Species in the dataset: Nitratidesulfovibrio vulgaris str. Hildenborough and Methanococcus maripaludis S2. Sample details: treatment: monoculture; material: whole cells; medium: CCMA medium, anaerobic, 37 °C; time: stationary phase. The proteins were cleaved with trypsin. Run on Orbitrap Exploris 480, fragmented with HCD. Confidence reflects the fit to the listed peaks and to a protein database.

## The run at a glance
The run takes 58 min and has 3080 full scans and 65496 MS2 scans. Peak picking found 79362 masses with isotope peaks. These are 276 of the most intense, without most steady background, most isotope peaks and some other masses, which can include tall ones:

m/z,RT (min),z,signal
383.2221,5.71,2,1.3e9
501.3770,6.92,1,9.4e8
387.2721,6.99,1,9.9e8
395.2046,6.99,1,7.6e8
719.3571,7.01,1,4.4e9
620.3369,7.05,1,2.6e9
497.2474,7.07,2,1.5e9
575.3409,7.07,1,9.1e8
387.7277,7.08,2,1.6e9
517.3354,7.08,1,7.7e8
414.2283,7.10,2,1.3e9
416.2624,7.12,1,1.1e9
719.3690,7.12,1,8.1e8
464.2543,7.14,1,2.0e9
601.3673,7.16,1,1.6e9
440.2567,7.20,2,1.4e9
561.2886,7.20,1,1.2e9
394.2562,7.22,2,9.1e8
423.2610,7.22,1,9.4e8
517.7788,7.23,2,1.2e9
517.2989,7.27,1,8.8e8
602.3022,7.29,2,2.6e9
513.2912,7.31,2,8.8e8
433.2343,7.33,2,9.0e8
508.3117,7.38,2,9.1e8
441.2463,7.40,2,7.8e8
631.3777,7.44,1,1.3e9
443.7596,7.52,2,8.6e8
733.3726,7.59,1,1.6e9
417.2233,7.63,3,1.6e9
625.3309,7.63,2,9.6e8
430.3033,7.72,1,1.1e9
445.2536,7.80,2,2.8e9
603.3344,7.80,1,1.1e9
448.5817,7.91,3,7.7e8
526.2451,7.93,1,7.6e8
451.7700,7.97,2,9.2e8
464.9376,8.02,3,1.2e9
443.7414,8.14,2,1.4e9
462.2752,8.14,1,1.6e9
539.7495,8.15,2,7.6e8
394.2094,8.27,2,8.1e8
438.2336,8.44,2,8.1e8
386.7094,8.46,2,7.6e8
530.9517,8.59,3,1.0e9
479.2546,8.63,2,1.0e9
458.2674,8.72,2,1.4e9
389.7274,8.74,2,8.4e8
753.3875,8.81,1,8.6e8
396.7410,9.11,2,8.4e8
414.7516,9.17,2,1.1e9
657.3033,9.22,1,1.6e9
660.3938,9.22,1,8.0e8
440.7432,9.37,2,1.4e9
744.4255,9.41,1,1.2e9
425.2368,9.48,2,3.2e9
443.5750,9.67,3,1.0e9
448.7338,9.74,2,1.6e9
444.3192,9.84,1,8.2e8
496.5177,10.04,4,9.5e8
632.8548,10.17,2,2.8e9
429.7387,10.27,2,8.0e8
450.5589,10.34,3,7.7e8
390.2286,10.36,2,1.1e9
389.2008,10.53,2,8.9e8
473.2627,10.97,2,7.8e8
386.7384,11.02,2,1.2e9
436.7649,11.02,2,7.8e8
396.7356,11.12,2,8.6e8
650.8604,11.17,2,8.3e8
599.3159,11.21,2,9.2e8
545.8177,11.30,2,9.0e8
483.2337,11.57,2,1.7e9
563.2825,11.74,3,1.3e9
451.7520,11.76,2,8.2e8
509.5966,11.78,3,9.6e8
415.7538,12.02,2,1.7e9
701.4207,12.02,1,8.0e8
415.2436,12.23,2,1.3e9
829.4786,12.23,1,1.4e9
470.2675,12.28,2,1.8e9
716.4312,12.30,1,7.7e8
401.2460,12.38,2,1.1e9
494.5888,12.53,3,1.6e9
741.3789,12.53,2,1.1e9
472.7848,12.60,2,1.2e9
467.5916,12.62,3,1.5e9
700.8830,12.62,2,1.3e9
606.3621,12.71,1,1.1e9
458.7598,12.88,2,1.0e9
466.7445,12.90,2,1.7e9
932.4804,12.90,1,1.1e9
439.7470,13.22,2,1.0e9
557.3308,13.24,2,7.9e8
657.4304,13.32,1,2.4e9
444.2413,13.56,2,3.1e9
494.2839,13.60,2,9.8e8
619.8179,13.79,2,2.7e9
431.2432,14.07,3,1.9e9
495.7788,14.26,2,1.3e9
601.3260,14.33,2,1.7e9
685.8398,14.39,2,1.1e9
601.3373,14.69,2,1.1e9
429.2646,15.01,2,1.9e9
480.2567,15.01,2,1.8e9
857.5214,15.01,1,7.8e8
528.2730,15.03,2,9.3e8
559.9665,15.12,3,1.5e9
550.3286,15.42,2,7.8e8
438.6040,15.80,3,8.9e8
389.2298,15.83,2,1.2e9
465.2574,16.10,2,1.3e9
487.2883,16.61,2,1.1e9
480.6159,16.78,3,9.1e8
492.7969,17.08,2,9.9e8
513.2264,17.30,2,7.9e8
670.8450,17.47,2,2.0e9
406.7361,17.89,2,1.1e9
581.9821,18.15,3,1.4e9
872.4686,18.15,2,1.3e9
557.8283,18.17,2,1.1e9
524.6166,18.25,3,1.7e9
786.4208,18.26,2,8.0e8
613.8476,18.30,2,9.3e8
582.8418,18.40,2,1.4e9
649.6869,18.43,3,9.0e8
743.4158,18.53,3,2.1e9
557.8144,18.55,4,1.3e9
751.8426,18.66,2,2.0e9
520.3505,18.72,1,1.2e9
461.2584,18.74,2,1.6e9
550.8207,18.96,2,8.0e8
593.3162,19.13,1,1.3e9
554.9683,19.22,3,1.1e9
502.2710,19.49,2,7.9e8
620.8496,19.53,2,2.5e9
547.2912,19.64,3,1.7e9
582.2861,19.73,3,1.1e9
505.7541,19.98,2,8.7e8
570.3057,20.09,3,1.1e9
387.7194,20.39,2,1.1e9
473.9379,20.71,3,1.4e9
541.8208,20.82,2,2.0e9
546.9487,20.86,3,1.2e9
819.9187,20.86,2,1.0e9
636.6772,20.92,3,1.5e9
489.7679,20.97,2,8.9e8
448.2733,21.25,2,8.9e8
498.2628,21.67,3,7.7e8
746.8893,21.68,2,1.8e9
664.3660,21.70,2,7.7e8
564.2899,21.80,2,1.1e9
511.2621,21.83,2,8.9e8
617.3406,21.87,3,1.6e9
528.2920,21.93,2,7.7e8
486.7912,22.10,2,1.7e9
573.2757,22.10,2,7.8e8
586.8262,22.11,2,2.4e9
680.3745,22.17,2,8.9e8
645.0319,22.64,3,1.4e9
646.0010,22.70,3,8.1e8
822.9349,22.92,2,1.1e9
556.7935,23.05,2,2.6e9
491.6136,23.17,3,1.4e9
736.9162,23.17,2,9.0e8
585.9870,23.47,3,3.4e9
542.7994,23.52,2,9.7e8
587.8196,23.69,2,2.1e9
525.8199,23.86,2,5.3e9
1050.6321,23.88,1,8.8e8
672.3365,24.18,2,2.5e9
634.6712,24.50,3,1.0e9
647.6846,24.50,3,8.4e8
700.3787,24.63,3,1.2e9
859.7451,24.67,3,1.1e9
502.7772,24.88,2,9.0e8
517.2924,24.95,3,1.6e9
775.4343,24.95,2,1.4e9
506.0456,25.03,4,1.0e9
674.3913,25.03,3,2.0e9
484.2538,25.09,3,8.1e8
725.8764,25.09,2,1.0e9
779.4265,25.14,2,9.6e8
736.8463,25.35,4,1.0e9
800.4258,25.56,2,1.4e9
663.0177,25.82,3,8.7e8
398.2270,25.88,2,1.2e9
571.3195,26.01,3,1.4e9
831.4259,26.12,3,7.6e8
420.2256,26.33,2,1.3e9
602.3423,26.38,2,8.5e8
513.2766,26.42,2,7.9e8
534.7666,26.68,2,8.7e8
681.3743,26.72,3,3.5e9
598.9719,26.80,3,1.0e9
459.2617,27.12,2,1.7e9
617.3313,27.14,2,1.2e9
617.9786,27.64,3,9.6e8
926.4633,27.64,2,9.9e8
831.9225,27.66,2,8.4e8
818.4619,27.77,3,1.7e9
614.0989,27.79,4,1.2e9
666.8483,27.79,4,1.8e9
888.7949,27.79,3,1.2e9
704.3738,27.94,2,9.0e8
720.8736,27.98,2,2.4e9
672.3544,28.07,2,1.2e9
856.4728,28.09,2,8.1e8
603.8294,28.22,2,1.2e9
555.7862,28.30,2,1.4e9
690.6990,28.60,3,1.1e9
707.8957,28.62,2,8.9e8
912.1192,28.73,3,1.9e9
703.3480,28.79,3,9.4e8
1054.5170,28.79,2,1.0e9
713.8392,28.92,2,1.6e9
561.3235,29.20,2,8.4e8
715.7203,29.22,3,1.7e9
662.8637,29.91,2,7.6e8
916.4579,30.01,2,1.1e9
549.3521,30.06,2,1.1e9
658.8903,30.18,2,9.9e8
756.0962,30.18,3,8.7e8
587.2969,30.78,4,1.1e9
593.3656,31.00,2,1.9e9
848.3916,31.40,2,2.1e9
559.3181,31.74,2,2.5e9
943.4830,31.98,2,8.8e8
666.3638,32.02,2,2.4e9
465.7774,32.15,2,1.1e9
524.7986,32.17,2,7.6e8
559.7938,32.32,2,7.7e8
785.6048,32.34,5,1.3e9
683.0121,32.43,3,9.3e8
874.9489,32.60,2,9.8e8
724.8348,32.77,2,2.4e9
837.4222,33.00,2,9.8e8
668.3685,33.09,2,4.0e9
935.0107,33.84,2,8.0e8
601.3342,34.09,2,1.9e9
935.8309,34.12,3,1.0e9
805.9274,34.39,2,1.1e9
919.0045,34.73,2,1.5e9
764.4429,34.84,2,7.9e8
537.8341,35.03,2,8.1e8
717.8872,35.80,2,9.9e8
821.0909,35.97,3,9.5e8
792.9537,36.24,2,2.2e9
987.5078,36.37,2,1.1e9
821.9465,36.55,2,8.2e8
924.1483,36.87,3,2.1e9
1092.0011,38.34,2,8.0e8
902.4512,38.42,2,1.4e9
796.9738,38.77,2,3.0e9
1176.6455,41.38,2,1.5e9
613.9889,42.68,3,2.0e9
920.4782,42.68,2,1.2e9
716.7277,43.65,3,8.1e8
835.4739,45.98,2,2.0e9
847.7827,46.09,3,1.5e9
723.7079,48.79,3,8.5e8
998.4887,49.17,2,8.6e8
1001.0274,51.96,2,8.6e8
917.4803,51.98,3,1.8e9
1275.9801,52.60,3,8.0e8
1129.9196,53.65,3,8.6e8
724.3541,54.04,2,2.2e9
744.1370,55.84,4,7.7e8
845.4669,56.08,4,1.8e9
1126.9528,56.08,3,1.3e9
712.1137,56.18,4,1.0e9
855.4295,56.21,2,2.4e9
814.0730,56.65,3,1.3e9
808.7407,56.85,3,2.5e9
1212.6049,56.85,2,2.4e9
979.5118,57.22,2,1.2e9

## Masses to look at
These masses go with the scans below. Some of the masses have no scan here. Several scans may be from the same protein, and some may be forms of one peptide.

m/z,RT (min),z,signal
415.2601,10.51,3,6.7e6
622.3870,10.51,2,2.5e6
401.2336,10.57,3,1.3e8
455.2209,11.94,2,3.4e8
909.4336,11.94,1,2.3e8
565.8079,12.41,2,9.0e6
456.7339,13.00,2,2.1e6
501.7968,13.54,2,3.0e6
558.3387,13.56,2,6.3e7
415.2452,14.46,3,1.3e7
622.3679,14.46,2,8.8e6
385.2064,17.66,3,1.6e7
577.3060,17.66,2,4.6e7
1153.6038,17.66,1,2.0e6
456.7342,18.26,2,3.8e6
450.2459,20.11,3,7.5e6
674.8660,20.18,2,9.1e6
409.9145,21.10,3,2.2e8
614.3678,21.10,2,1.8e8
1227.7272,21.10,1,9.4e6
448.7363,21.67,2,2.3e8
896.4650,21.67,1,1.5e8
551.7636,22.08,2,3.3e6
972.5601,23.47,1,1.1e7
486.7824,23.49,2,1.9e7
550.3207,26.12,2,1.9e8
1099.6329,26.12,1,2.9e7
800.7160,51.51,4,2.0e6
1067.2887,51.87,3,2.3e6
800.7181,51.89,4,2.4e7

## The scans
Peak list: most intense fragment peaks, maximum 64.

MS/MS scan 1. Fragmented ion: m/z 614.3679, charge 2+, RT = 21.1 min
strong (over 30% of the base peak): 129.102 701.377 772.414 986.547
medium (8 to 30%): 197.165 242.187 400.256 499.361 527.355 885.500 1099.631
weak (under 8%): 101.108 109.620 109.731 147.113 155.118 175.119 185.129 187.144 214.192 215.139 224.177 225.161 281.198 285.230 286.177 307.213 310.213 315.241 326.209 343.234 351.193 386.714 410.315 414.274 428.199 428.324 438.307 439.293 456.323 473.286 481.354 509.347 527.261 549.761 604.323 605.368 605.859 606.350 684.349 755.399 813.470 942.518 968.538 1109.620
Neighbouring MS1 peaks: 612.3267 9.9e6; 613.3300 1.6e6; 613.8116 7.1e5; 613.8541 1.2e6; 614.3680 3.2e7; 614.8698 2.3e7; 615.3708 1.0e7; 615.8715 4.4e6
Fragment annotation:
y1 +R: 175.119
y4 +QAV: 473.286
y5 +M: 604.323
y6 +P: 701.377
y6²⁺: 351.193
y7 +A: 772.414
y7²⁺: 386.714
y8 +L: 885.500
y9 +T: 986.547
y10 +I: 1099.631
b2 +KI: 242.187
b3 +T: 343.234
b4 +L: 456.323
b5 +A: 527.355
y6-NH3: 684.349
y9-H2O: 968.538
b2-H2O: 224.177
b2-NH3: 225.161
b3-NH3: 326.209
b4-H2O: 438.307
b4-NH3: 439.293
b5-H2O: 509.347
a1: 101.108
a2: 214.192
a3: 315.241
a4: 428.324
a5: 499.361
precursor-H2O²⁺: 605.368
precursor-NH3²⁺: 605.859
int. LA: 185.129
int. IT-CO: 187.144
int. IT: 215.139
int. TLA: 286.177
int. APMQ: 428.199
Putative peptide: KITLAPMQAVR
Confidence: near certain
From: CDC48 cell division cycle protein family member (MMP0176, Q6M0U2)

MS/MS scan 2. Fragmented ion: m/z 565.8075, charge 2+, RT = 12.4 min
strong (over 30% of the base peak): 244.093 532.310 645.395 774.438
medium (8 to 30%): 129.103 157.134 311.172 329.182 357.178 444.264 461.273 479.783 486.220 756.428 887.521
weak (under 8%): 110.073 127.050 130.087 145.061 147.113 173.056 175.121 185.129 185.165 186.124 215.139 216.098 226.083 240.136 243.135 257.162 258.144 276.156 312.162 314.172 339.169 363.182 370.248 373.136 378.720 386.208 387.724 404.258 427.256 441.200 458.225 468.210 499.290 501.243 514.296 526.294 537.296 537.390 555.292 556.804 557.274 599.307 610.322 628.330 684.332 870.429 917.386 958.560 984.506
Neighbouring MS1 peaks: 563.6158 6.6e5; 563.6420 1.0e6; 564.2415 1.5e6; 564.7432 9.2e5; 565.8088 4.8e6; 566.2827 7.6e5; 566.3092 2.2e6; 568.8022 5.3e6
Fragment annotation:
y1 +K: 147.113
y2 +E: 276.156
y4 +GK: 461.273
y5 +A: 532.310
y6 +I: 645.395
y7 +E: 774.438
y7²⁺: 387.724
y8 +I: 887.521
y8²⁺: 444.264
y9 +A: 958.560
y9²⁺: 479.783
y10²⁺ +D: 537.296
b2 +GD: 173.056
b3 +A: 244.093
b4 +I: 357.178
b5 +E: 486.220
b6 +I: 599.307
b10: 984.506
y1-H2O: 129.103
y1-NH3: 130.087
y2-H2O: 258.144
y5-H2O: 514.296
y7-H2O: 756.428
y7-H2O²⁺: 378.720
b3-H2O: 226.083
b4-H2O: 339.169
b5-H2O: 468.210
a2: 145.061
a3: 216.098
a4: 329.182
a5: 458.225
precursor-H2O²⁺: 556.804
int. AI-CO: 157.134
int. AI: 185.129
int. GK: 186.124
int. IE-CO: 215.139
int. IE: 243.135
int. AGK: 257.162
int. AIE: 314.172
int. IAGK: 370.248
int. AIEI: 427.256
Putative peptide: GDAIEIAGKEK
Confidence: near certain
From: CDC48 cell division cycle protein family member (MMP0176, Q6M0U2)

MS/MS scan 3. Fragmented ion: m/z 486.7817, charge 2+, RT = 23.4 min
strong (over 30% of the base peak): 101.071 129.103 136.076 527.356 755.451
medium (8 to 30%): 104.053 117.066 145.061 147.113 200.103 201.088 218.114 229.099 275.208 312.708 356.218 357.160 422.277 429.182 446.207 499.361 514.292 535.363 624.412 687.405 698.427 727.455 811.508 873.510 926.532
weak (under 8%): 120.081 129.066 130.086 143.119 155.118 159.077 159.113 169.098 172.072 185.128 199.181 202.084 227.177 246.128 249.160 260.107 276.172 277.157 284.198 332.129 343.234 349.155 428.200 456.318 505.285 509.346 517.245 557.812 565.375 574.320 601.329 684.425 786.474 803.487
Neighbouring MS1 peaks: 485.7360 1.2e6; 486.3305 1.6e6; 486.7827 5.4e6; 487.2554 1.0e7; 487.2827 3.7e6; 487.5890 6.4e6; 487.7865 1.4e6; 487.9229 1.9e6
Relative to scan 1, this peptide measures about 255.17 Da lighter. The peaks in common include scan 1's b3, b4 and b5. Shifted by that mass: that scan's y4 to 218.114 (y2 here), y5 to 349.155 (y3 here), y6 to 446.207 (y4 here), y7 to 517.245 (y5 here).
Fragment annotation:
y2 +QA: 218.114
y3 +M: 349.155
y4 +P: 446.207
y5 +A: 517.245
b3 +KIT: 343.234
b4 +L: 456.318
b5 +A: 527.356
b6 +P: 624.412
b6²⁺: 312.708
b7 +M: 755.451
y2-H2O: 200.103
y2-NH3: 201.088
y3-NH3: 332.129
y4-H2O: 428.200
y4-NH3: 429.182
b5-H2O: 509.346
a5: 499.361
a7: 727.455
int. PMQ: 357.160
Imm-Q: 101.071
Imm-M: 104.053
Putative peptide: KITLAPMQA
Confidence: near certain
From: CDC48 cell division cycle protein family member (MMP0176, Q6M0U2)

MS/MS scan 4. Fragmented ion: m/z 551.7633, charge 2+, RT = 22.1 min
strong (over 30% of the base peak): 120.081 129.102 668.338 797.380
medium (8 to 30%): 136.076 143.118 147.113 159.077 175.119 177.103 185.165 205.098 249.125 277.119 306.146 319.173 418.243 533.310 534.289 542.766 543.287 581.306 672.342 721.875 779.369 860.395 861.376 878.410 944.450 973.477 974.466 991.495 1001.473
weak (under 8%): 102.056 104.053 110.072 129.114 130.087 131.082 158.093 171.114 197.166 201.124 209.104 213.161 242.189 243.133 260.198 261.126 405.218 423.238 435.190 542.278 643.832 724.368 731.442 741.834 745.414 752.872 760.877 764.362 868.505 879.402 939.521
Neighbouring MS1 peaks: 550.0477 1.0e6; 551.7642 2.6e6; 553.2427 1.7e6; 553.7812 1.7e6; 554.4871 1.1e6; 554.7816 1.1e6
Fragment annotation:
y1 +R: 175.119
y3 +GS: 319.173
y4 +V: 418.243
y5 +Y: 581.306
y6 +S: 668.338
y7 +E: 797.380
y8 +F: 944.450
y9 +G: 1001.473
b2 +TG: 159.077
b3 +F: 306.146
b4 +E: 435.190
y1-NH3: 158.093
y7-H2O: 779.369
a2: 131.082
int. GF-CO: 177.103
int. GF: 205.098
int. FE-CO: 249.125
int. FE: 277.119
Imm-E: 102.056
Imm-F: 120.081
Imm-R: 129.114
Imm-Y: 136.076
Putative peptide: TGFESYVGSR
Confidence: near certain
From: CDC48 cell division cycle protein family member (MMP0176, Q6M0U2)

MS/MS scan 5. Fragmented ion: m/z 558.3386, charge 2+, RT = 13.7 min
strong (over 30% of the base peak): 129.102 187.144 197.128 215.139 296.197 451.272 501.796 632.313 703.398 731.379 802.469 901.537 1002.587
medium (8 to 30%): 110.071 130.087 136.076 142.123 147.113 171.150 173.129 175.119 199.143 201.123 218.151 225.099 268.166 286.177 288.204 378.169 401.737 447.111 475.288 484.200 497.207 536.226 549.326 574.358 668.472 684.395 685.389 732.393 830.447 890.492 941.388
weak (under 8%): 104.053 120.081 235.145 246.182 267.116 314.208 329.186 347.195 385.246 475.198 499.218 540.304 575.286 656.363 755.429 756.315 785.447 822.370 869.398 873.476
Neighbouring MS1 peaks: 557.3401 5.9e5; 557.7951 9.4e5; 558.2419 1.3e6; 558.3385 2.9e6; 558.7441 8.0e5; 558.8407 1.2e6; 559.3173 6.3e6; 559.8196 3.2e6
Fragment annotation:
y1 +K: 147.113
y2 +A: 218.151
y3 +E: 347.195
y4 +K: 475.288
y5 +V: 574.358
y6 +E: 703.398
y7 +V: 802.469
y7²⁺: 401.737
y8 +V: 901.537
y8²⁺: 451.272
y9 +T: 1002.587
y9²⁺: 501.796
b2 +IT: 215.139
b3 +V: 314.208
b7²⁺: 385.246
y1-H2O: 129.102
y1-NH3: 130.087
y2-NH3: 201.123
y3-H2O: 329.186
y6-H2O: 685.389
y7-NH3: 785.447
b2-H2O: 197.128
b3-H2O: 296.197
a2: 187.144
int. VV-CO: 171.150
int. VV: 199.143
Putative peptide: ITVVEVKEAK
Confidence: near certain
From: CDC48 cell division cycle protein family member (MMP0176, Q6M0U2)

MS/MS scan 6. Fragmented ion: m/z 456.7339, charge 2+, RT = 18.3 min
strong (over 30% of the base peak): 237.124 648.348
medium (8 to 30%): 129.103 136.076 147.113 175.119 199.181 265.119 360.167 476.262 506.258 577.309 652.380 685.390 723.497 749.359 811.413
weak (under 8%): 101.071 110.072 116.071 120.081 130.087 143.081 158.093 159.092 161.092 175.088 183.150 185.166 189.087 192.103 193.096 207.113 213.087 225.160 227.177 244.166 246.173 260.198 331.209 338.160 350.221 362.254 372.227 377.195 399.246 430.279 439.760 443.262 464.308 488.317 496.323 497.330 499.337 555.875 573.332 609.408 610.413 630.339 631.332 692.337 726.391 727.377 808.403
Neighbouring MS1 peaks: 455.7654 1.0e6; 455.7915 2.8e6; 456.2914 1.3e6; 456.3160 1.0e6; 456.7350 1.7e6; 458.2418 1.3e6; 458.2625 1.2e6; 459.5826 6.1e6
Fragment annotation:
y1 +R: 175.119
y2 +W(ox): 377.195
y3 +V: 476.262
y4 +T: 577.309
y5 +A: 648.348
y6 +Y: 811.413
b2 +TY: 265.119
y1-NH3: 158.093
y2-NH3: 360.167
y5-H2O: 630.339
a2: 237.124
Imm-Y: 136.076
Imm-W: 159.092
Putative peptide: TYATVW(ox)R
Confidence: very likely
From: CDC48 cell division cycle protein family member (MMP0176, Q6M0U2)

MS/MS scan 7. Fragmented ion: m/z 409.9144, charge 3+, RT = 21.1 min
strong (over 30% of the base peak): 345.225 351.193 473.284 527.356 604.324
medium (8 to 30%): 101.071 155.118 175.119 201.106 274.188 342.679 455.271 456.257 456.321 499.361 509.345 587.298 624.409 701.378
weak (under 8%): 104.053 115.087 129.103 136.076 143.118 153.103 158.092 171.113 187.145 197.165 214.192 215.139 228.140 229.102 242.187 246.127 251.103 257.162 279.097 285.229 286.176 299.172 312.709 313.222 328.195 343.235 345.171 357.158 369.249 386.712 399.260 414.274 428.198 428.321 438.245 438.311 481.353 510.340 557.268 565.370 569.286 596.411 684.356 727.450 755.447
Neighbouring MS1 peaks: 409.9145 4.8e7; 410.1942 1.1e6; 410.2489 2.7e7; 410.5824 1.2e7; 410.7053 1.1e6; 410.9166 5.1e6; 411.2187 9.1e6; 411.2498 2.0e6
Same neutral mass as scan 1, in a different charge state and at about the same time. The peaks in common include that scan's b4, b5, y1, y4, y5, y6, y6²⁺ and y7²⁺.
Fragment annotation:
y1 +R: 175.119
y2 +V: 274.188
y3 +A: 345.225
y4 +Q: 473.284
y5 +M: 604.324
y6 +P: 701.378
y6²⁺: 351.193
y7²⁺ +A: 386.712
b2 +KI: 242.187
b3 +T: 343.235
b4 +L: 456.321
b5 +A: 527.356
b6 +P: 624.409
b6²⁺: 312.709
b7 +M: 755.447
y1-NH3: 158.092
y2-NH3: 257.162
y3-NH3: 328.195
y4-H2O: 455.271
y4-NH3: 456.257
y5-NH3: 587.298
y6-NH3: 684.356
y6-NH3²⁺: 342.679
b4-H2O: 438.311
b5-H2O: 509.345
a2: 214.192
a4: 428.321
a5: 499.361
a6: 596.411
a7: 727.450
int. AV-CO: 143.118
int. AV: 171.113
int. IT-CO: 187.145
int. PM-CO: 201.106
int. IT: 215.139
int. PM: 229.102
int. TLA: 286.176
int. QAV: 299.172
int. PMQ: 357.158
int. ITLA: 399.260
int. APMQ: 428.198
Imm-Q: 101.071
Imm-M: 104.053
Putative peptide: KITLAPMQAVR
Confidence: near certain
From: CDC48 cell division cycle protein family member (MMP0176, Q6M0U2)

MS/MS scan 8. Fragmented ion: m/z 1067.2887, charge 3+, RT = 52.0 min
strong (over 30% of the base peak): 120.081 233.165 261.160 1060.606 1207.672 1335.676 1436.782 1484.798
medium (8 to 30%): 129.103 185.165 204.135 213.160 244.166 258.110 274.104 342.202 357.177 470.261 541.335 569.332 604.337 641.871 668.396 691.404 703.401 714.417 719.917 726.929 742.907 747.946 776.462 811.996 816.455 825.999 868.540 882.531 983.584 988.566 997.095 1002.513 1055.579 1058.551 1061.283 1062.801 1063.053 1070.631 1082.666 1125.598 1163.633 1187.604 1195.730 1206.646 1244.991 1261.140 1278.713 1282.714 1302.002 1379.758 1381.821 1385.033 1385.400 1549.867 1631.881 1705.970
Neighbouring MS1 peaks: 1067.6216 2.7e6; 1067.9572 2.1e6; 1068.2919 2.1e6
Fragment annotation:
y2 +PK: 244.166
y6: 604.337
y7 +V: 703.401
y10 +PFI: 1060.606
y11 +F: 1207.672
y12 +A: 1278.713
y13 +T: 1379.758
y14 +G: 1436.782
y15 +L: 1549.867
y17 +GV: 1705.970
b2 +LV: 213.160
b3 +E: 342.202
b4 +Q: 470.261
b5 +V: 569.332
b6 +V: 668.396
b10: 1055.579
b12²⁺ +KV: 641.871
b13 +V: 1381.821
b13²⁺: 691.404
b14²⁺ +I: 747.946
b15²⁺ +G: 776.462
b16²⁺ +V: 825.999
b17²⁺ +L: 882.531
b20²⁺ +GTA: 997.095
b21²⁺ +F: 1070.631
y1-H2O: 129.103
y16-NH3: 1631.881
y16-NH3²⁺: 816.455
b20-NH3²⁺: 988.566
a2: 185.165
a5: 541.335
precursor-H2O³⁺: 1061.283
int. FI-CO: 233.165
int. EQ: 258.110
int. FI: 261.160
int. VEQ: 357.177
Imm-F: 120.081
Putative peptide: LVEQVVDKGSKVVIGVLGTAFPFIVTGTTPK
Confidence: near certain
From: CDC48 cell division cycle protein family member (MMP0176, Q6M0U2)

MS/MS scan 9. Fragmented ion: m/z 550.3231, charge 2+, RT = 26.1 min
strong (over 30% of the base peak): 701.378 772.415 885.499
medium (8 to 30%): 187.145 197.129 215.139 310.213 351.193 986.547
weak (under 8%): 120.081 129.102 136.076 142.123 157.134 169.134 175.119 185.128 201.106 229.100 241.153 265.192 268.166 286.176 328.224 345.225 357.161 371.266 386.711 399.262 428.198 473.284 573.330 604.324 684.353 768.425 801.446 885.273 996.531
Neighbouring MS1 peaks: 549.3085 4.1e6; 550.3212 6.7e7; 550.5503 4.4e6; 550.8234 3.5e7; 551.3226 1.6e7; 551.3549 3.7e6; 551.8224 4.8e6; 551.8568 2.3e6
Relative to scan 1, this peptide measures about 128.09 Da lighter. Recurring here: that scan's y4, y5, y6, y6²⁺, y7, y7²⁺, y8 and y9. Moved by the same mass: scan 1's b3 to 215.139 (b2 here), b4 to 328.224 (b3 here), b5 to 399.262 (b4 here).
Fragment annotation:
y1 +R: 175.119
y3 +AV: 345.225
y4 +Q: 473.284
y5 +M: 604.324
y6 +P: 701.378
y6²⁺: 351.193
y7 +A: 772.415
y7²⁺: 386.711
y8 +L: 885.499
y9 +T: 986.547
b2 +IT: 215.139
b3 +L: 328.224
b4 +A: 399.262
y6-NH3: 684.353
b2-H2O: 197.129
b3-H2O: 310.213
a2: 187.145
a4: 371.266
int. LA-CO: 157.134
int. LA: 185.128
int. PM-CO: 201.106
int. PM: 229.100
int. TLA-H2O: 268.166
int. TLA: 286.176
int. PMQ: 357.161
int. APMQ: 428.198
Putative peptide: ITLAPMQAVR
Confidence: near certain
From: CDC48 cell division cycle protein family member (MMP0176, Q6M0U2)

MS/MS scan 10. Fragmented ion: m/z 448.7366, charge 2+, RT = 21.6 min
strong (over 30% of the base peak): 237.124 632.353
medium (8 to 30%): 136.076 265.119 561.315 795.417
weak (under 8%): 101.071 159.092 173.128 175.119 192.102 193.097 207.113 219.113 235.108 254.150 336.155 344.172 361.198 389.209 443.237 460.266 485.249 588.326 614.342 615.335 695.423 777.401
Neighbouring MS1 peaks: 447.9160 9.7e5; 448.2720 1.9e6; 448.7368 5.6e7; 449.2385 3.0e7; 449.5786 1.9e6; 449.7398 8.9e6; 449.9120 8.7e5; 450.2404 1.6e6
Compared with scan 6, the neutral mass is about 15.99 Da lighter. Shared peaks include scan 6's b2 and y1. Shifted by that mass: that scan's y2 to 361.198, y3 to 460.266, y4 to 561.315, y5 to 632.353, y6 to 795.417.
Fragment annotation:
y1 +R: 175.119
y2 +W: 361.198
y3 +V: 460.266
y4 +T: 561.315
y5 +A: 632.353
y6 +Y: 795.417
b2 +TY: 265.119
b3 +A: 336.155
y2-NH3: 344.172
y3-NH3: 443.237
y5-H2O: 614.342
y6-H2O: 777.401
y6-H2O²⁺: 389.209
a2: 237.124
int. YA-CO: 207.113
int. YA: 235.108
Imm-Y: 136.076
Imm-W: 159.092
Putative peptide: TYATVWR
Confidence: near certain
From: CDC48 cell division cycle protein family member (MMP0176, Q6M0U2)

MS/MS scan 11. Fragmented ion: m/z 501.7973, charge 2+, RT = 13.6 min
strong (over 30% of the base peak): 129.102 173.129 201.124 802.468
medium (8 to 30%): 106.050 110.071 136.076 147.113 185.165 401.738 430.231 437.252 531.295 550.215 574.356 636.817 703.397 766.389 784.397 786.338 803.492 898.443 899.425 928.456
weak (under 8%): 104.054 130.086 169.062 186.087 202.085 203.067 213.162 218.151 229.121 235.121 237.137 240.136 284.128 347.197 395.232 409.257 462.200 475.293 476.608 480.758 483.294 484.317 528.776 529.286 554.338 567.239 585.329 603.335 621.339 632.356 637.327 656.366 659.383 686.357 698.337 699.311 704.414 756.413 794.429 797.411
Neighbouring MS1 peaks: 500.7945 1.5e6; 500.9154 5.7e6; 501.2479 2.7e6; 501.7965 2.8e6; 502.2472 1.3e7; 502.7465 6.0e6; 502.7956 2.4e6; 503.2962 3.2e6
Compared with scan 5, this peptide measures about 113.08 Da lighter. The two peak together, so the shorter may have broken off the longer in the ion source. The peaks in common include that scan's y1, y2, y3, y4, y5, y6, y7 and y7²⁺. Moved by the same mass: scan 5's b3 to 201.124 (b2 here).
Fragment annotation:
y1 +K: 147.113
y2 +A: 218.151
y3 +E: 347.197
y4 +K: 475.293
y5 +V: 574.356
y6 +E: 703.397
y7 +V: 802.468
y7²⁺: 401.738
b2 +TV: 201.124
y1-H2O: 129.102
y1-NH3: 130.086
a2: 173.129
int. VE: 229.121
Putative peptide: TVVEVKEAK
Confidence: near certain
From: CDC48 cell division cycle protein family member (MMP0176, Q6M0U2)

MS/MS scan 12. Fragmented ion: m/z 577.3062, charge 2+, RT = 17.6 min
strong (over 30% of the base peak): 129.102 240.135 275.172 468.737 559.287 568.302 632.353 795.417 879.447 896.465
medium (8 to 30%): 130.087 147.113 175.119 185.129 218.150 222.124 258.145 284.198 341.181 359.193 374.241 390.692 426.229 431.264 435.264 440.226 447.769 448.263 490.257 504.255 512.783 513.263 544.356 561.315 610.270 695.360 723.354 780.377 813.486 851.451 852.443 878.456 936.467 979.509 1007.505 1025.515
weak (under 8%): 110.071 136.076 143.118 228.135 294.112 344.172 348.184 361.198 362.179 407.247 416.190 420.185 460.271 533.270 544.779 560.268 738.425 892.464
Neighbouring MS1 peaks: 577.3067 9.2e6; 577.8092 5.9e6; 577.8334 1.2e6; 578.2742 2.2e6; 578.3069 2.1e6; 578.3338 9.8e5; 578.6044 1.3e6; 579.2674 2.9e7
Relative to scan 10, this peptide measures about 257.14 Da heavier. The peaks in common include that scan's y1, y2, y3, y4, y5 and y6.
Fragment annotation:
y1 +R: 175.119
y2 +W: 361.198
y3 +V: 460.271
y4 +T: 561.315
y5 +A: 632.353
y6 +Y: 795.417
y7 +T: 896.465
y8²⁺ +K: 512.783
b2 +EK: 258.145
b3 +T: 359.193
y2-NH3: 344.172
y7-H2O: 878.456
y7-NH3²⁺: 440.226
b2-H2O: 240.135
b3-H2O: 341.181
precursor-H2O²⁺: 568.302
Imm-Y: 136.076
Putative peptide: EKTYATVWR
Confidence: near certain
From: CDC48 cell division cycle protein family member (MMP0176, Q6M0U2)

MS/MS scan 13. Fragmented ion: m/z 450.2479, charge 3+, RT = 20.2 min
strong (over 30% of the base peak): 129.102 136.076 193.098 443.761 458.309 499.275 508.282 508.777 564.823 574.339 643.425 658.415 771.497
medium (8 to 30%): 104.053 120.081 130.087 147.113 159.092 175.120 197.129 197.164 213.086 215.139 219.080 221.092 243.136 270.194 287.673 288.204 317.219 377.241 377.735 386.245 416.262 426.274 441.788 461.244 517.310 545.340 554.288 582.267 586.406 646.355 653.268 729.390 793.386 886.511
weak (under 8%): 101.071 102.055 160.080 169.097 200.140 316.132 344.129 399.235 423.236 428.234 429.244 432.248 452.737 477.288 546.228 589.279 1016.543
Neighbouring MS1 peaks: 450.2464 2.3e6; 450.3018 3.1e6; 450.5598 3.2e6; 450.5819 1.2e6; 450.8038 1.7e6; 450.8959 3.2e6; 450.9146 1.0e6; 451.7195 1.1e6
Fragment annotation:
y1 +R: 175.120
y2 +I: 288.204
y4 +GI: 458.309
y5 +K: 586.406
y6 +G: 643.425
y7²⁺ +Q: 386.245
y8 +D: 886.511
y8²⁺: 443.761
y9²⁺ +E: 508.282
y10²⁺ +L: 564.823
y11²⁺ +Y: 646.355
b2 +GY: 221.092
y2-H2O: 270.194
y7-NH3²⁺: 377.735
y9-H2O²⁺: 499.275
a2: 193.098
int. LE-CO: 215.139
int. LE: 243.136
Imm-Q: 101.071
Imm-E: 102.055
Imm-Y: 136.076
Putative peptide: GYLEDQGKGIIR
Confidence: near certain
From: CDC48 cell division cycle protein family member (MMP0176, Q6M0U2)

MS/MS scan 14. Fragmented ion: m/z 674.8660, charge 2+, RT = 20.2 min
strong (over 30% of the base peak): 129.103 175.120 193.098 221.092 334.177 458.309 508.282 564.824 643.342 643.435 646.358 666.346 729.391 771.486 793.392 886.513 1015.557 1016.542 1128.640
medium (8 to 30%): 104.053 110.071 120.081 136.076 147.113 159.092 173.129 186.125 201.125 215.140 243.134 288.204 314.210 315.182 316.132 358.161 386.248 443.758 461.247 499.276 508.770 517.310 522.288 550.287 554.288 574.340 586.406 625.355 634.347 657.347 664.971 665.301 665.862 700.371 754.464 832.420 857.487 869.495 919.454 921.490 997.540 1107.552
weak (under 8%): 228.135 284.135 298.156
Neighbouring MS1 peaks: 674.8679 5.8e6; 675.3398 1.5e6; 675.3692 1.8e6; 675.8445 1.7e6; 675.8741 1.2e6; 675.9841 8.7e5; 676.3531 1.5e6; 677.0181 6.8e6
Same neutral mass as scan 13, in a different charge state and at about the same time. Recurring here: that scan's y4, y5, y7²⁺, y8, y8²⁺, y9²⁺, y10²⁺ and y11²⁺.
Fragment annotation:
y1 +R: 175.120
y2 +I: 288.204
y4 +GI: 458.309
y5 +K: 586.406
y7 +QG: 771.486
y7²⁺: 386.248
y8 +D: 886.513
y8²⁺: 443.758
y9 +E: 1015.557
y9²⁺: 508.282
y10 +L: 1128.640
y10²⁺: 564.824
y11²⁺ +Y: 646.358
b2 +GY: 221.092
b3 +L: 334.177
y7-NH3: 754.464
y8-NH3: 869.495
y9-H2O: 997.540
y9-H2O²⁺: 499.276
a2: 193.098
precursor-H2O²⁺: 665.862
int. GK: 186.125
int. LE-CO: 215.140
int. LE: 243.134
int. LED: 358.161
Imm-Y: 136.076
Putative peptide: GYLEDQGKGIIR
Confidence: near certain
From: CDC48 cell division cycle protein family member (MMP0176, Q6M0U2)

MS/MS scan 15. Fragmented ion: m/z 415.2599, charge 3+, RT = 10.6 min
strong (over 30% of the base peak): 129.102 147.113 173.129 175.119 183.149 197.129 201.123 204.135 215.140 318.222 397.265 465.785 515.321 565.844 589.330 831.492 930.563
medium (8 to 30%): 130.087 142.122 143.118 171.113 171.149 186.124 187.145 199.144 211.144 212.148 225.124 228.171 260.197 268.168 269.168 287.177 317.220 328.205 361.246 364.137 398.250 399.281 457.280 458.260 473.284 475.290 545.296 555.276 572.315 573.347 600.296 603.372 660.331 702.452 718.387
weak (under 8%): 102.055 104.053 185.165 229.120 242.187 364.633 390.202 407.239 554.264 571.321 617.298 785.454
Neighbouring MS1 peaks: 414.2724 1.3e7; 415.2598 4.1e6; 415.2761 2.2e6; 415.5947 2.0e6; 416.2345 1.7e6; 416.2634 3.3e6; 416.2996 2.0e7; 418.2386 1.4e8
Compared with scan 5, the neutral mass is about 128.10 Da heavier. Recurring here: scan 5's b2 and y1. Moved by the same mass, divided by the ion's charge: scan 5's y3 to 475.290 (y4 here), y5 to 702.452 (y6 here), y6 to 831.492 (y7 here), y7 to 930.563 (y8 here), y7²⁺ to 465.785 (y8²⁺ here).
Fragment annotation:
y1 +K: 147.113
y4 +EAK: 475.290
y6 +VK: 702.452
y7 +E: 831.492
y8 +V: 930.563
y8²⁺: 465.785
y9²⁺ +V: 515.321
y10²⁺ +T: 565.844
b2 +IT: 215.140
y1-H2O: 129.102
y1-NH3: 130.087
y4-H2O: 457.280
y4-NH3: 458.260
b2-H2O: 197.129
a2: 187.145
Imm-E: 102.055
Putative peptide: ITVVEVKEAKK
Confidence: near certain
From: CDC48 cell division cycle protein family member (MMP0176, Q6M0U2)

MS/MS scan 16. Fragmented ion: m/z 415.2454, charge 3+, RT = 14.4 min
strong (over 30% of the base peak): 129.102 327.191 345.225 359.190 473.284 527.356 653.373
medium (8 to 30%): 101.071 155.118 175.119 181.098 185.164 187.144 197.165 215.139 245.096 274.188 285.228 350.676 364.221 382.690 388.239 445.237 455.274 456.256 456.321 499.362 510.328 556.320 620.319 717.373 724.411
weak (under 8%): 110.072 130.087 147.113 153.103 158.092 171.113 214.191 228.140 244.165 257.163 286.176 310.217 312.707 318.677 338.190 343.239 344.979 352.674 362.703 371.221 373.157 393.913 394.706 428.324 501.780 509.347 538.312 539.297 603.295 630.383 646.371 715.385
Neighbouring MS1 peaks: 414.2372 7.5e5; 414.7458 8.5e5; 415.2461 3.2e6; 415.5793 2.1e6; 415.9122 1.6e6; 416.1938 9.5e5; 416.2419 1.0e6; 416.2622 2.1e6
Compared with scan 7, the neutral mass is about 15.99 Da heavier. The peaks in common include scan 7's b4, b5, b6²⁺, y1, y2, y3 and y4. Moved by the same mass, divided by the ion's charge: scan 7's y5 to 620.319, y6 to 717.373, y6²⁺ to 359.190, y7²⁺ to 394.706.
Fragment annotation:
y1 +R: 175.119
y2 +V: 274.188
y3 +A: 345.225
y4 +Q: 473.284
y5 +M(ox): 620.319
y6 +P: 717.373
y6²⁺: 359.190
y7²⁺ +A: 394.706
y9²⁺ +TL: 501.780
b4: 456.321
b5 +A: 527.356
b6²⁺ +P: 312.707
y1-NH3: 158.092
y2-NH3: 257.163
y4-H2O: 455.274
y4-NH3: 456.256
y5-CH4SO: 556.320
y5-NH3: 603.295
y6-CH4SO: 653.373
y6-CH4SO²⁺: 327.191
y6-NH3²⁺: 350.676
y7-CH4SO: 724.411
b5-H2O: 509.347
b5-NH3: 510.328
a2: 214.191
a4: 428.324
a5: 499.362
precursor-CH4SO³⁺: 393.913
int. AV: 171.113
int. IT-CO: 187.144
int. IT: 215.139
int. PM(ox): 245.096
int. TLA: 286.176
int. PM(ox)Q: 373.157
Imm-Q: 101.071
Putative peptide: KITLAPM(ox)QAVR
Confidence: near certain
From: CDC48 cell division cycle protein family member (MMP0176, Q6M0U2)

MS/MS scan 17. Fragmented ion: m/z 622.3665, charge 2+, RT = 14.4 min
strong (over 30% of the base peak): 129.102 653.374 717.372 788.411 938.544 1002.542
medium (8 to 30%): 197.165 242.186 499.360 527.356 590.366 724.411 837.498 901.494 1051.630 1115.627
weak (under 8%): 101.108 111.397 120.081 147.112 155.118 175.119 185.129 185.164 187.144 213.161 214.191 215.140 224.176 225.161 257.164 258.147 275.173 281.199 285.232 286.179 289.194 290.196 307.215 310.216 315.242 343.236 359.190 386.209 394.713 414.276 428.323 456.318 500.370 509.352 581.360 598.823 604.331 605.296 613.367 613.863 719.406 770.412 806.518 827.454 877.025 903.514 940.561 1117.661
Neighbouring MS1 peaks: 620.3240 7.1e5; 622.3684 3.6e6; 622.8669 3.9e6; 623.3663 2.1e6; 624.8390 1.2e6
Same neutral mass as scan 16, in a different charge state and at about the same time. The peaks in common include scan 16's b4, b5, y1, y6, y6²⁺ and y7²⁺.
Fragment annotation:
y1 +R: 175.119
y6: 717.372
y6²⁺: 359.190
y7 +A: 788.411
y7²⁺: 394.713
y8 +L: 901.494
y9 +T: 1002.542
y10 +I: 1115.627
b2 +KI: 242.186
b3 +T: 343.236
b4 +L: 456.318
b5 +A: 527.356
y2-NH3: 257.164
y6-CH4SO: 653.374
y7-CH4SO: 724.411
y8-CH4SO: 837.498
y9-CH4SO: 938.544
y10-CH4SO: 1051.630
b2-H2O: 224.176
b2-NH3: 225.161
a1: 101.108
a2: 214.191
a3: 315.242
a4: 428.323
a5: 499.360
precursor-CH4SO²⁺: 590.366
int. LA: 185.129
int. IT-CO: 187.144
int. IT: 215.140
int. TLA: 286.179
Putative peptide: KITLAPM(ox)QAVR
Confidence: near certain
From: CDC48 cell division cycle protein family member (MMP0176, Q6M0U2)

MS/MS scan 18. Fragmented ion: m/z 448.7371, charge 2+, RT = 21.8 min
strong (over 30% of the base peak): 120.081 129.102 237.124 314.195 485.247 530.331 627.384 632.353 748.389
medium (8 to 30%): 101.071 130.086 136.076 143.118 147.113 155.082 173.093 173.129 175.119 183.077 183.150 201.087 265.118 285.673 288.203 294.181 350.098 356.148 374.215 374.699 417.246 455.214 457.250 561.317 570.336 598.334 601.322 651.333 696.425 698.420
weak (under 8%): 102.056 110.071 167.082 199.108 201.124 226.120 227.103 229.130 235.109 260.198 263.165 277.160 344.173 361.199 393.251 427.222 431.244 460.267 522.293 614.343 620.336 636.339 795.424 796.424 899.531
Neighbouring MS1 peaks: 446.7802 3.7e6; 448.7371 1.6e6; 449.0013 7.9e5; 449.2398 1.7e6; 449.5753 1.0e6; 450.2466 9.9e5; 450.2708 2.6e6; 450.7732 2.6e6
The same precursor as scan 10 and at about the same time. Recurring here: that scan's b2, y1, y2, y3, y4, y5 and y6.
Fragment annotation:
y1 +R: 175.119
y2 +W: 361.199
y3 +V: 460.267
y4 +T: 561.317
y5 +A: 632.353
y6 +Y: 795.424
b2 +TY: 265.118
y2-NH3: 344.173
y5-H2O: 614.343
a2: 237.124
Imm-Y: 136.076
Putative peptide: TYATVWR
Confidence: near certain
From: CDC48 cell division cycle protein family member (MMP0176, Q6M0U2)

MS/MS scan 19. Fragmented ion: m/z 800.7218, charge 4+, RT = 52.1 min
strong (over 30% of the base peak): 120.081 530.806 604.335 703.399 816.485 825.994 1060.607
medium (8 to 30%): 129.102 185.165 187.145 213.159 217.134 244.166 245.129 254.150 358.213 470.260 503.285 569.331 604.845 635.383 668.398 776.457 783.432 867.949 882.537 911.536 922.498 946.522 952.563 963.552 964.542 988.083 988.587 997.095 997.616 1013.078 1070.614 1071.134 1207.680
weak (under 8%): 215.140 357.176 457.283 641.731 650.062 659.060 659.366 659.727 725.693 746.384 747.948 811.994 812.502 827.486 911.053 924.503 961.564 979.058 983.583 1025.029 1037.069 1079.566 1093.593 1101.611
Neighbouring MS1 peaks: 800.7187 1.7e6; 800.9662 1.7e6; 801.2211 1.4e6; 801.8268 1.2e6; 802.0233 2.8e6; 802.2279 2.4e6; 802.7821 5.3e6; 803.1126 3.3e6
Same neutral mass as scan 8, in a different charge state and at about the same time. Shared peaks include that scan's b17²⁺, b20²⁺, b21²⁺, y2, y6, y7, y10 and y11.
Fragment annotation:
y2 +PK: 244.166
y5 +GTT: 503.285
y6 +T: 604.335
y7 +V: 703.399
y8 +I: 816.485
y9 +F: 963.552
y10 +P: 1060.607
y10²⁺: 530.806
y11 +F: 1207.680
b2 +LV: 213.159
b4 +EQ: 470.260
b5 +V: 569.331
b6 +V: 668.398
b7 +D: 783.432
b8 +K: 911.536
b14²⁺: 747.948
b15²⁺ +G: 776.457
b16²⁺ +V: 825.994
b17²⁺ +L: 882.537
b18²⁺ +G: 911.053
b19²⁺ +T: 961.564
b20²⁺ +A: 997.095
b21²⁺ +F: 1070.614
b28³⁺: 952.563
y1-H2O: 129.102
y9-NH3: 946.522
b20-H2O²⁺: 988.083
b20-NH3²⁺: 988.587
a2: 185.165
int. FP-CO: 217.134
int. FP: 245.129
int. VEQ: 357.176
int. PFI: 358.213
int. PFIV: 457.283
Imm-F: 120.081
Putative peptide: LVEQVVDKGSKVVIGVLGTAFPFIVTGTTPK
Confidence: near certain
From: CDC48 cell division cycle protein family member (MMP0176, Q6M0U2)

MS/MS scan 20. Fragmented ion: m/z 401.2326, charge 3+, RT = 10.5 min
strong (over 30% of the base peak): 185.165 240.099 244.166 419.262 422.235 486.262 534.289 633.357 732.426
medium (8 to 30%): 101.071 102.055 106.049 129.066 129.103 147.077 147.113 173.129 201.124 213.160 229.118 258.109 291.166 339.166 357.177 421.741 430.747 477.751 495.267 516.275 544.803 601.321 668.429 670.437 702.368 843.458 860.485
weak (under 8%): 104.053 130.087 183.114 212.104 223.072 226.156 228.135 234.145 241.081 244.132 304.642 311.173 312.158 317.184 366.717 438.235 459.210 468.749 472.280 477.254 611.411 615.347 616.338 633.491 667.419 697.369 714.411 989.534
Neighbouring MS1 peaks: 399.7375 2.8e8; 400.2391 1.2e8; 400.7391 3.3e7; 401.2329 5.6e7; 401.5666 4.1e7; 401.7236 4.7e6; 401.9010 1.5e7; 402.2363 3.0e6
Fragment annotation:
y1 +K: 147.113
y2 +S: 234.145
y3 +G: 291.166
y4 +K: 419.262
y5 +D: 534.289
y6 +V: 633.357
y6²⁺: 317.184
y7 +V: 732.426
y7²⁺: 366.717
y8 +Q: 860.485
y8²⁺: 430.747
y9 +E: 989.534
y9²⁺: 495.267
y10²⁺ +V: 544.803
b2 +LV: 213.160
y1-H2O: 129.103
y1-NH3: 130.087
y5-H2O: 516.275
y6-H2O: 615.347
y7-H2O: 714.411
y8-NH3: 843.458
y8-H2O²⁺: 421.741
y8-NH3²⁺: 422.235
y9-H2O²⁺: 486.262
a2: 185.165
int. VE-CO: 201.124
int. QV: 228.135
int. VE: 229.118
int. EQ-H2O: 240.099
int. DK: 244.132
int. EQ: 258.109
int. VEQ-H2O: 339.166
int. VEQ: 357.177
Imm-Q: 101.071
Imm-E: 102.055
Putative peptide: LVEQVVDKGSK
Confidence: near certain
From: CDC48 cell division cycle protein family member (MMP0176, Q6M0U2)

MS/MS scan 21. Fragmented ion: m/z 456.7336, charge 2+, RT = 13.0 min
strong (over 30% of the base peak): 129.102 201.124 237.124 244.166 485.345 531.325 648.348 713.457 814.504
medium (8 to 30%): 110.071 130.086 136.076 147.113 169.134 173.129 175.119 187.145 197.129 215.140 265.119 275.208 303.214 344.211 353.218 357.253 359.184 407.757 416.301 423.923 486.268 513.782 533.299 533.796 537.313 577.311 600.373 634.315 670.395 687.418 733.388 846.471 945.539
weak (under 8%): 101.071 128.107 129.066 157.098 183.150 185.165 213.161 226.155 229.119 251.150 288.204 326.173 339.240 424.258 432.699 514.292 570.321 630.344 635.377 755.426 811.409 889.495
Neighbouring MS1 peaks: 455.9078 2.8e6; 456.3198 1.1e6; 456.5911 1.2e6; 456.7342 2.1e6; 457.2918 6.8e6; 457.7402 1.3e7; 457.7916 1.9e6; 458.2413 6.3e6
The same precursor as scan 6, but 5 min earlier. Recurring here: scan 6's b2, y1, y4, y5 and y6.
Fragment annotation:
y1 +R: 175.119
y4 +TVW(ox): 577.311
y5 +A: 648.348
y6 +Y: 811.409
b2 +TY: 265.119
y2-H2O: 359.184
a2: 237.124
Imm-Y: 136.076
Putative peptide: TYATVW(ox)R
Confidence: likely
From: CDC48 cell division cycle protein family member (MMP0176, Q6M0U2), if the peptide is right

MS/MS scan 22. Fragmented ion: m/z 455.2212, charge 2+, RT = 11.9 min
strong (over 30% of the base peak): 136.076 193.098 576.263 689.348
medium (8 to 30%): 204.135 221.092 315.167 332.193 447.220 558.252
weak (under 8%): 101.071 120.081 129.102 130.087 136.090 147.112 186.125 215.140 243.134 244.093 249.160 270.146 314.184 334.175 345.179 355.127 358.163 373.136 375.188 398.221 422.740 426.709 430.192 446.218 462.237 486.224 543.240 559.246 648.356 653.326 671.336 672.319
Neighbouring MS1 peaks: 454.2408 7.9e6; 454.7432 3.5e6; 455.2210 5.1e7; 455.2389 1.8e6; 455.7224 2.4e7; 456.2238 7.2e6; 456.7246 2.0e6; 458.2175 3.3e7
Compared with scan 14, this peptide measures about 439.29 Da lighter. The peaks in common include scan 14's b2 and b3. Shifted by that mass: that scan's y5 to 147.112 (y1 here), y7 to 332.193 (y3 here), y8 to 447.220 (y4 here), y9 to 576.263 (y5 here), y10 to 689.348 (y6 here).
Fragment annotation:
y1 +K: 147.112
y2 +G: 204.135
y3 +Q: 332.193
y4 +D: 447.220
y5 +E: 576.263
y6 +L: 689.348
y6²⁺: 345.179
y7²⁺ +Y: 426.709
b2 +GY: 221.092
b3 +L: 334.175
y1-H2O: 129.102
y1-NH3: 130.087
y2-H2O: 186.125
y3-H2O: 314.184
y3-NH3: 315.167
y4-NH3: 430.192
y5-H2O: 558.252
y6-H2O: 671.336
y6-NH3: 672.319
a2: 193.098
precursor-H2O²⁺: 446.218
int. LE-CO: 215.140
int. LE: 243.134
int. DQ: 244.093
int. EDQ-H2O: 355.127
int. LED: 358.163
int. EDQ: 373.136
Imm-Q: 101.071
Imm-Y: 136.076
Putative peptide: GYLEDQGK
Confidence: near certain
From: CDC48 cell division cycle protein family member (MMP0176, Q6M0U2)

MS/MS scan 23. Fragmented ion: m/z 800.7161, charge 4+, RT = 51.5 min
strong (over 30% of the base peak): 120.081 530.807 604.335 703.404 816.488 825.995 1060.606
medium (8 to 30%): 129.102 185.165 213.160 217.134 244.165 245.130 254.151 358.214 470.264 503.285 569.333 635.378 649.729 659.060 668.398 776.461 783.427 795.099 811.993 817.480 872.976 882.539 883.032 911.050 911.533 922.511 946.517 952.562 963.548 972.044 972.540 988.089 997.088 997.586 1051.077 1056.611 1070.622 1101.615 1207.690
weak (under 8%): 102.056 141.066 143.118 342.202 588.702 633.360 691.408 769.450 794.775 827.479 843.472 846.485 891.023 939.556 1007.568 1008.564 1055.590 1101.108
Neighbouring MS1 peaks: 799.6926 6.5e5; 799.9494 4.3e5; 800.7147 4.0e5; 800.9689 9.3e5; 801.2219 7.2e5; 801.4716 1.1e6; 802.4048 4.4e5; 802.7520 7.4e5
Same neutral mass as scan 8, in a different charge state and at about the same time. The peaks in common include that scan's b17²⁺, b20²⁺, b21²⁺, y2, y6, y7, y10 and y11.
Fragment annotation:
y2 +PK: 244.165
y5 +GTT: 503.285
y6 +T: 604.335
y7 +V: 703.404
y8 +I: 816.488
y9 +F: 963.548
y10 +P: 1060.606
y10²⁺: 530.807
y11 +F: 1207.690
b2 +LV: 213.160
b3 +E: 342.202
b4 +Q: 470.264
b5 +V: 569.333
b6 +V: 668.398
b7 +D: 783.427
b8 +K: 911.533
b10 +GS: 1055.590
b13²⁺ +KVV: 691.408
b15²⁺ +IG: 776.461
b16²⁺ +V: 825.995
b17²⁺ +L: 882.539
b17³⁺: 588.702
b18²⁺ +G: 911.050
b20²⁺ +TA: 997.088
b21²⁺ +F: 1070.622
b28³⁺: 952.562
y1-H2O: 129.102
y9-NH3: 946.517
b12-NH3²⁺: 633.360
b16-NH3²⁺: 817.480
b20-H2O²⁺: 988.089
a2: 185.165
int. FP-CO: 217.134
int. FP: 245.130
int. PFI: 358.214
Imm-E: 102.056
Imm-F: 120.081
b20²⁺+i: 997.586
Putative peptide: LVEQVVDKGSKVVIGVLGTAFPFIVTGTTPK
Confidence: near certain
From: CDC48 cell division cycle protein family member (MMP0176, Q6M0U2)

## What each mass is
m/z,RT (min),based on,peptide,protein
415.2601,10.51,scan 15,ITVVEVKEAKK,CDC48 cell division cycle protein family member (Q6M0U2)
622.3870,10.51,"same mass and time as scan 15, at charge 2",ITVVEVKEAKK,CDC48 cell division cycle protein family member (Q6M0U2)
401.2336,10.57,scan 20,LVEQVVDKGSK,CDC48 cell division cycle protein family member (Q6M0U2)
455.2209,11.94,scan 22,GYLEDQGK,CDC48 cell division cycle protein family member (Q6M0U2)
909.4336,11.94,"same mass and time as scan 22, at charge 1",GYLEDQGK,CDC48 cell division cycle protein family member (Q6M0U2)
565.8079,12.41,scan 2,GDAIEIAGKEK,CDC48 cell division cycle protein family member (Q6M0U2)
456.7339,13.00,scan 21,TYATVW(ox)R (uncertain),"CDC48 cell division cycle protein family member (Q6M0U2), if the peptide is right"
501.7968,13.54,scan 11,TVVEVKEAK,CDC48 cell division cycle protein family member (Q6M0U2)
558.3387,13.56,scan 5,ITVVEVKEAK,CDC48 cell division cycle protein family member (Q6M0U2)
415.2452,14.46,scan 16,KITLAPM(ox)QAVR,CDC48 cell division cycle protein family member (Q6M0U2)
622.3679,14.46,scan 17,KITLAPM(ox)QAVR,CDC48 cell division cycle protein family member (Q6M0U2)
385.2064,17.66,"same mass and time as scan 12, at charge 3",EKTYATVWR,CDC48 cell division cycle protein family member (Q6M0U2)
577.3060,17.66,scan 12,EKTYATVWR,CDC48 cell division cycle protein family member (Q6M0U2)
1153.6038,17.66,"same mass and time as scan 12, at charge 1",EKTYATVWR,CDC48 cell division cycle protein family member (Q6M0U2)
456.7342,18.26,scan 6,TYATVW(ox)R,CDC48 cell division cycle protein family member (Q6M0U2)
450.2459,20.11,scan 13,GYLEDQGKGIIR,CDC48 cell division cycle protein family member (Q6M0U2)
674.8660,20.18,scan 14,GYLEDQGKGIIR,CDC48 cell division cycle protein family member (Q6M0U2)
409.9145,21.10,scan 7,KITLAPMQAVR,CDC48 cell division cycle protein family member (Q6M0U2)
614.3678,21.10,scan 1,KITLAPMQAVR,CDC48 cell division cycle protein family member (Q6M0U2)
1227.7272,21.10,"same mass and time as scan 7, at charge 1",KITLAPMQAVR,CDC48 cell division cycle protein family member (Q6M0U2)
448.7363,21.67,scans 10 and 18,TYATVWR,CDC48 cell division cycle protein family member (Q6M0U2)
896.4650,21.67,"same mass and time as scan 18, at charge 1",TYATVWR,CDC48 cell division cycle protein family member (Q6M0U2)
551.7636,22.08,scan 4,TGFESYVGSR,CDC48 cell division cycle protein family member (Q6M0U2)
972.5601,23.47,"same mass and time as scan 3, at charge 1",KITLAPMQA,CDC48 cell division cycle protein family member (Q6M0U2)
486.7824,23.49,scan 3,KITLAPMQA,CDC48 cell division cycle protein family member (Q6M0U2)
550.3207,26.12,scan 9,ITLAPMQAVR,CDC48 cell division cycle protein family member (Q6M0U2)
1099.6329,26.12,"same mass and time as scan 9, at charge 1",ITLAPMQAVR,CDC48 cell division cycle protein family member (Q6M0U2)
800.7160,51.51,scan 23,LVEQVVDKGSKVVIGVLGTAFPFIVTGTTPK,CDC48 cell division cycle protein family member (Q6M0U2)
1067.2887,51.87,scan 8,LVEQVVDKGSKVVIGVLGTAFPFIVTGTTPK,CDC48 cell division cycle protein family member (Q6M0U2)
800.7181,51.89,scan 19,LVEQVVDKGSKVVIGVLGTAFPFIVTGTTPK,CDC48 cell division cycle protein family member (Q6M0U2)

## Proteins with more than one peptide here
- Scans 1, 2, 3, 4, 5, 6, 7, 8, 9, 10, 11, 12, 13, 14, 15, 16, 17, 18, 19, 20, 22 and 23: 14 peptides of CDC48 cell division cycle protein family member (MMP0176, Q6M0U2). These scans cover residues 34-63, 82-102 and 105-145 of its 788 residues. Scan 21 may belong here too.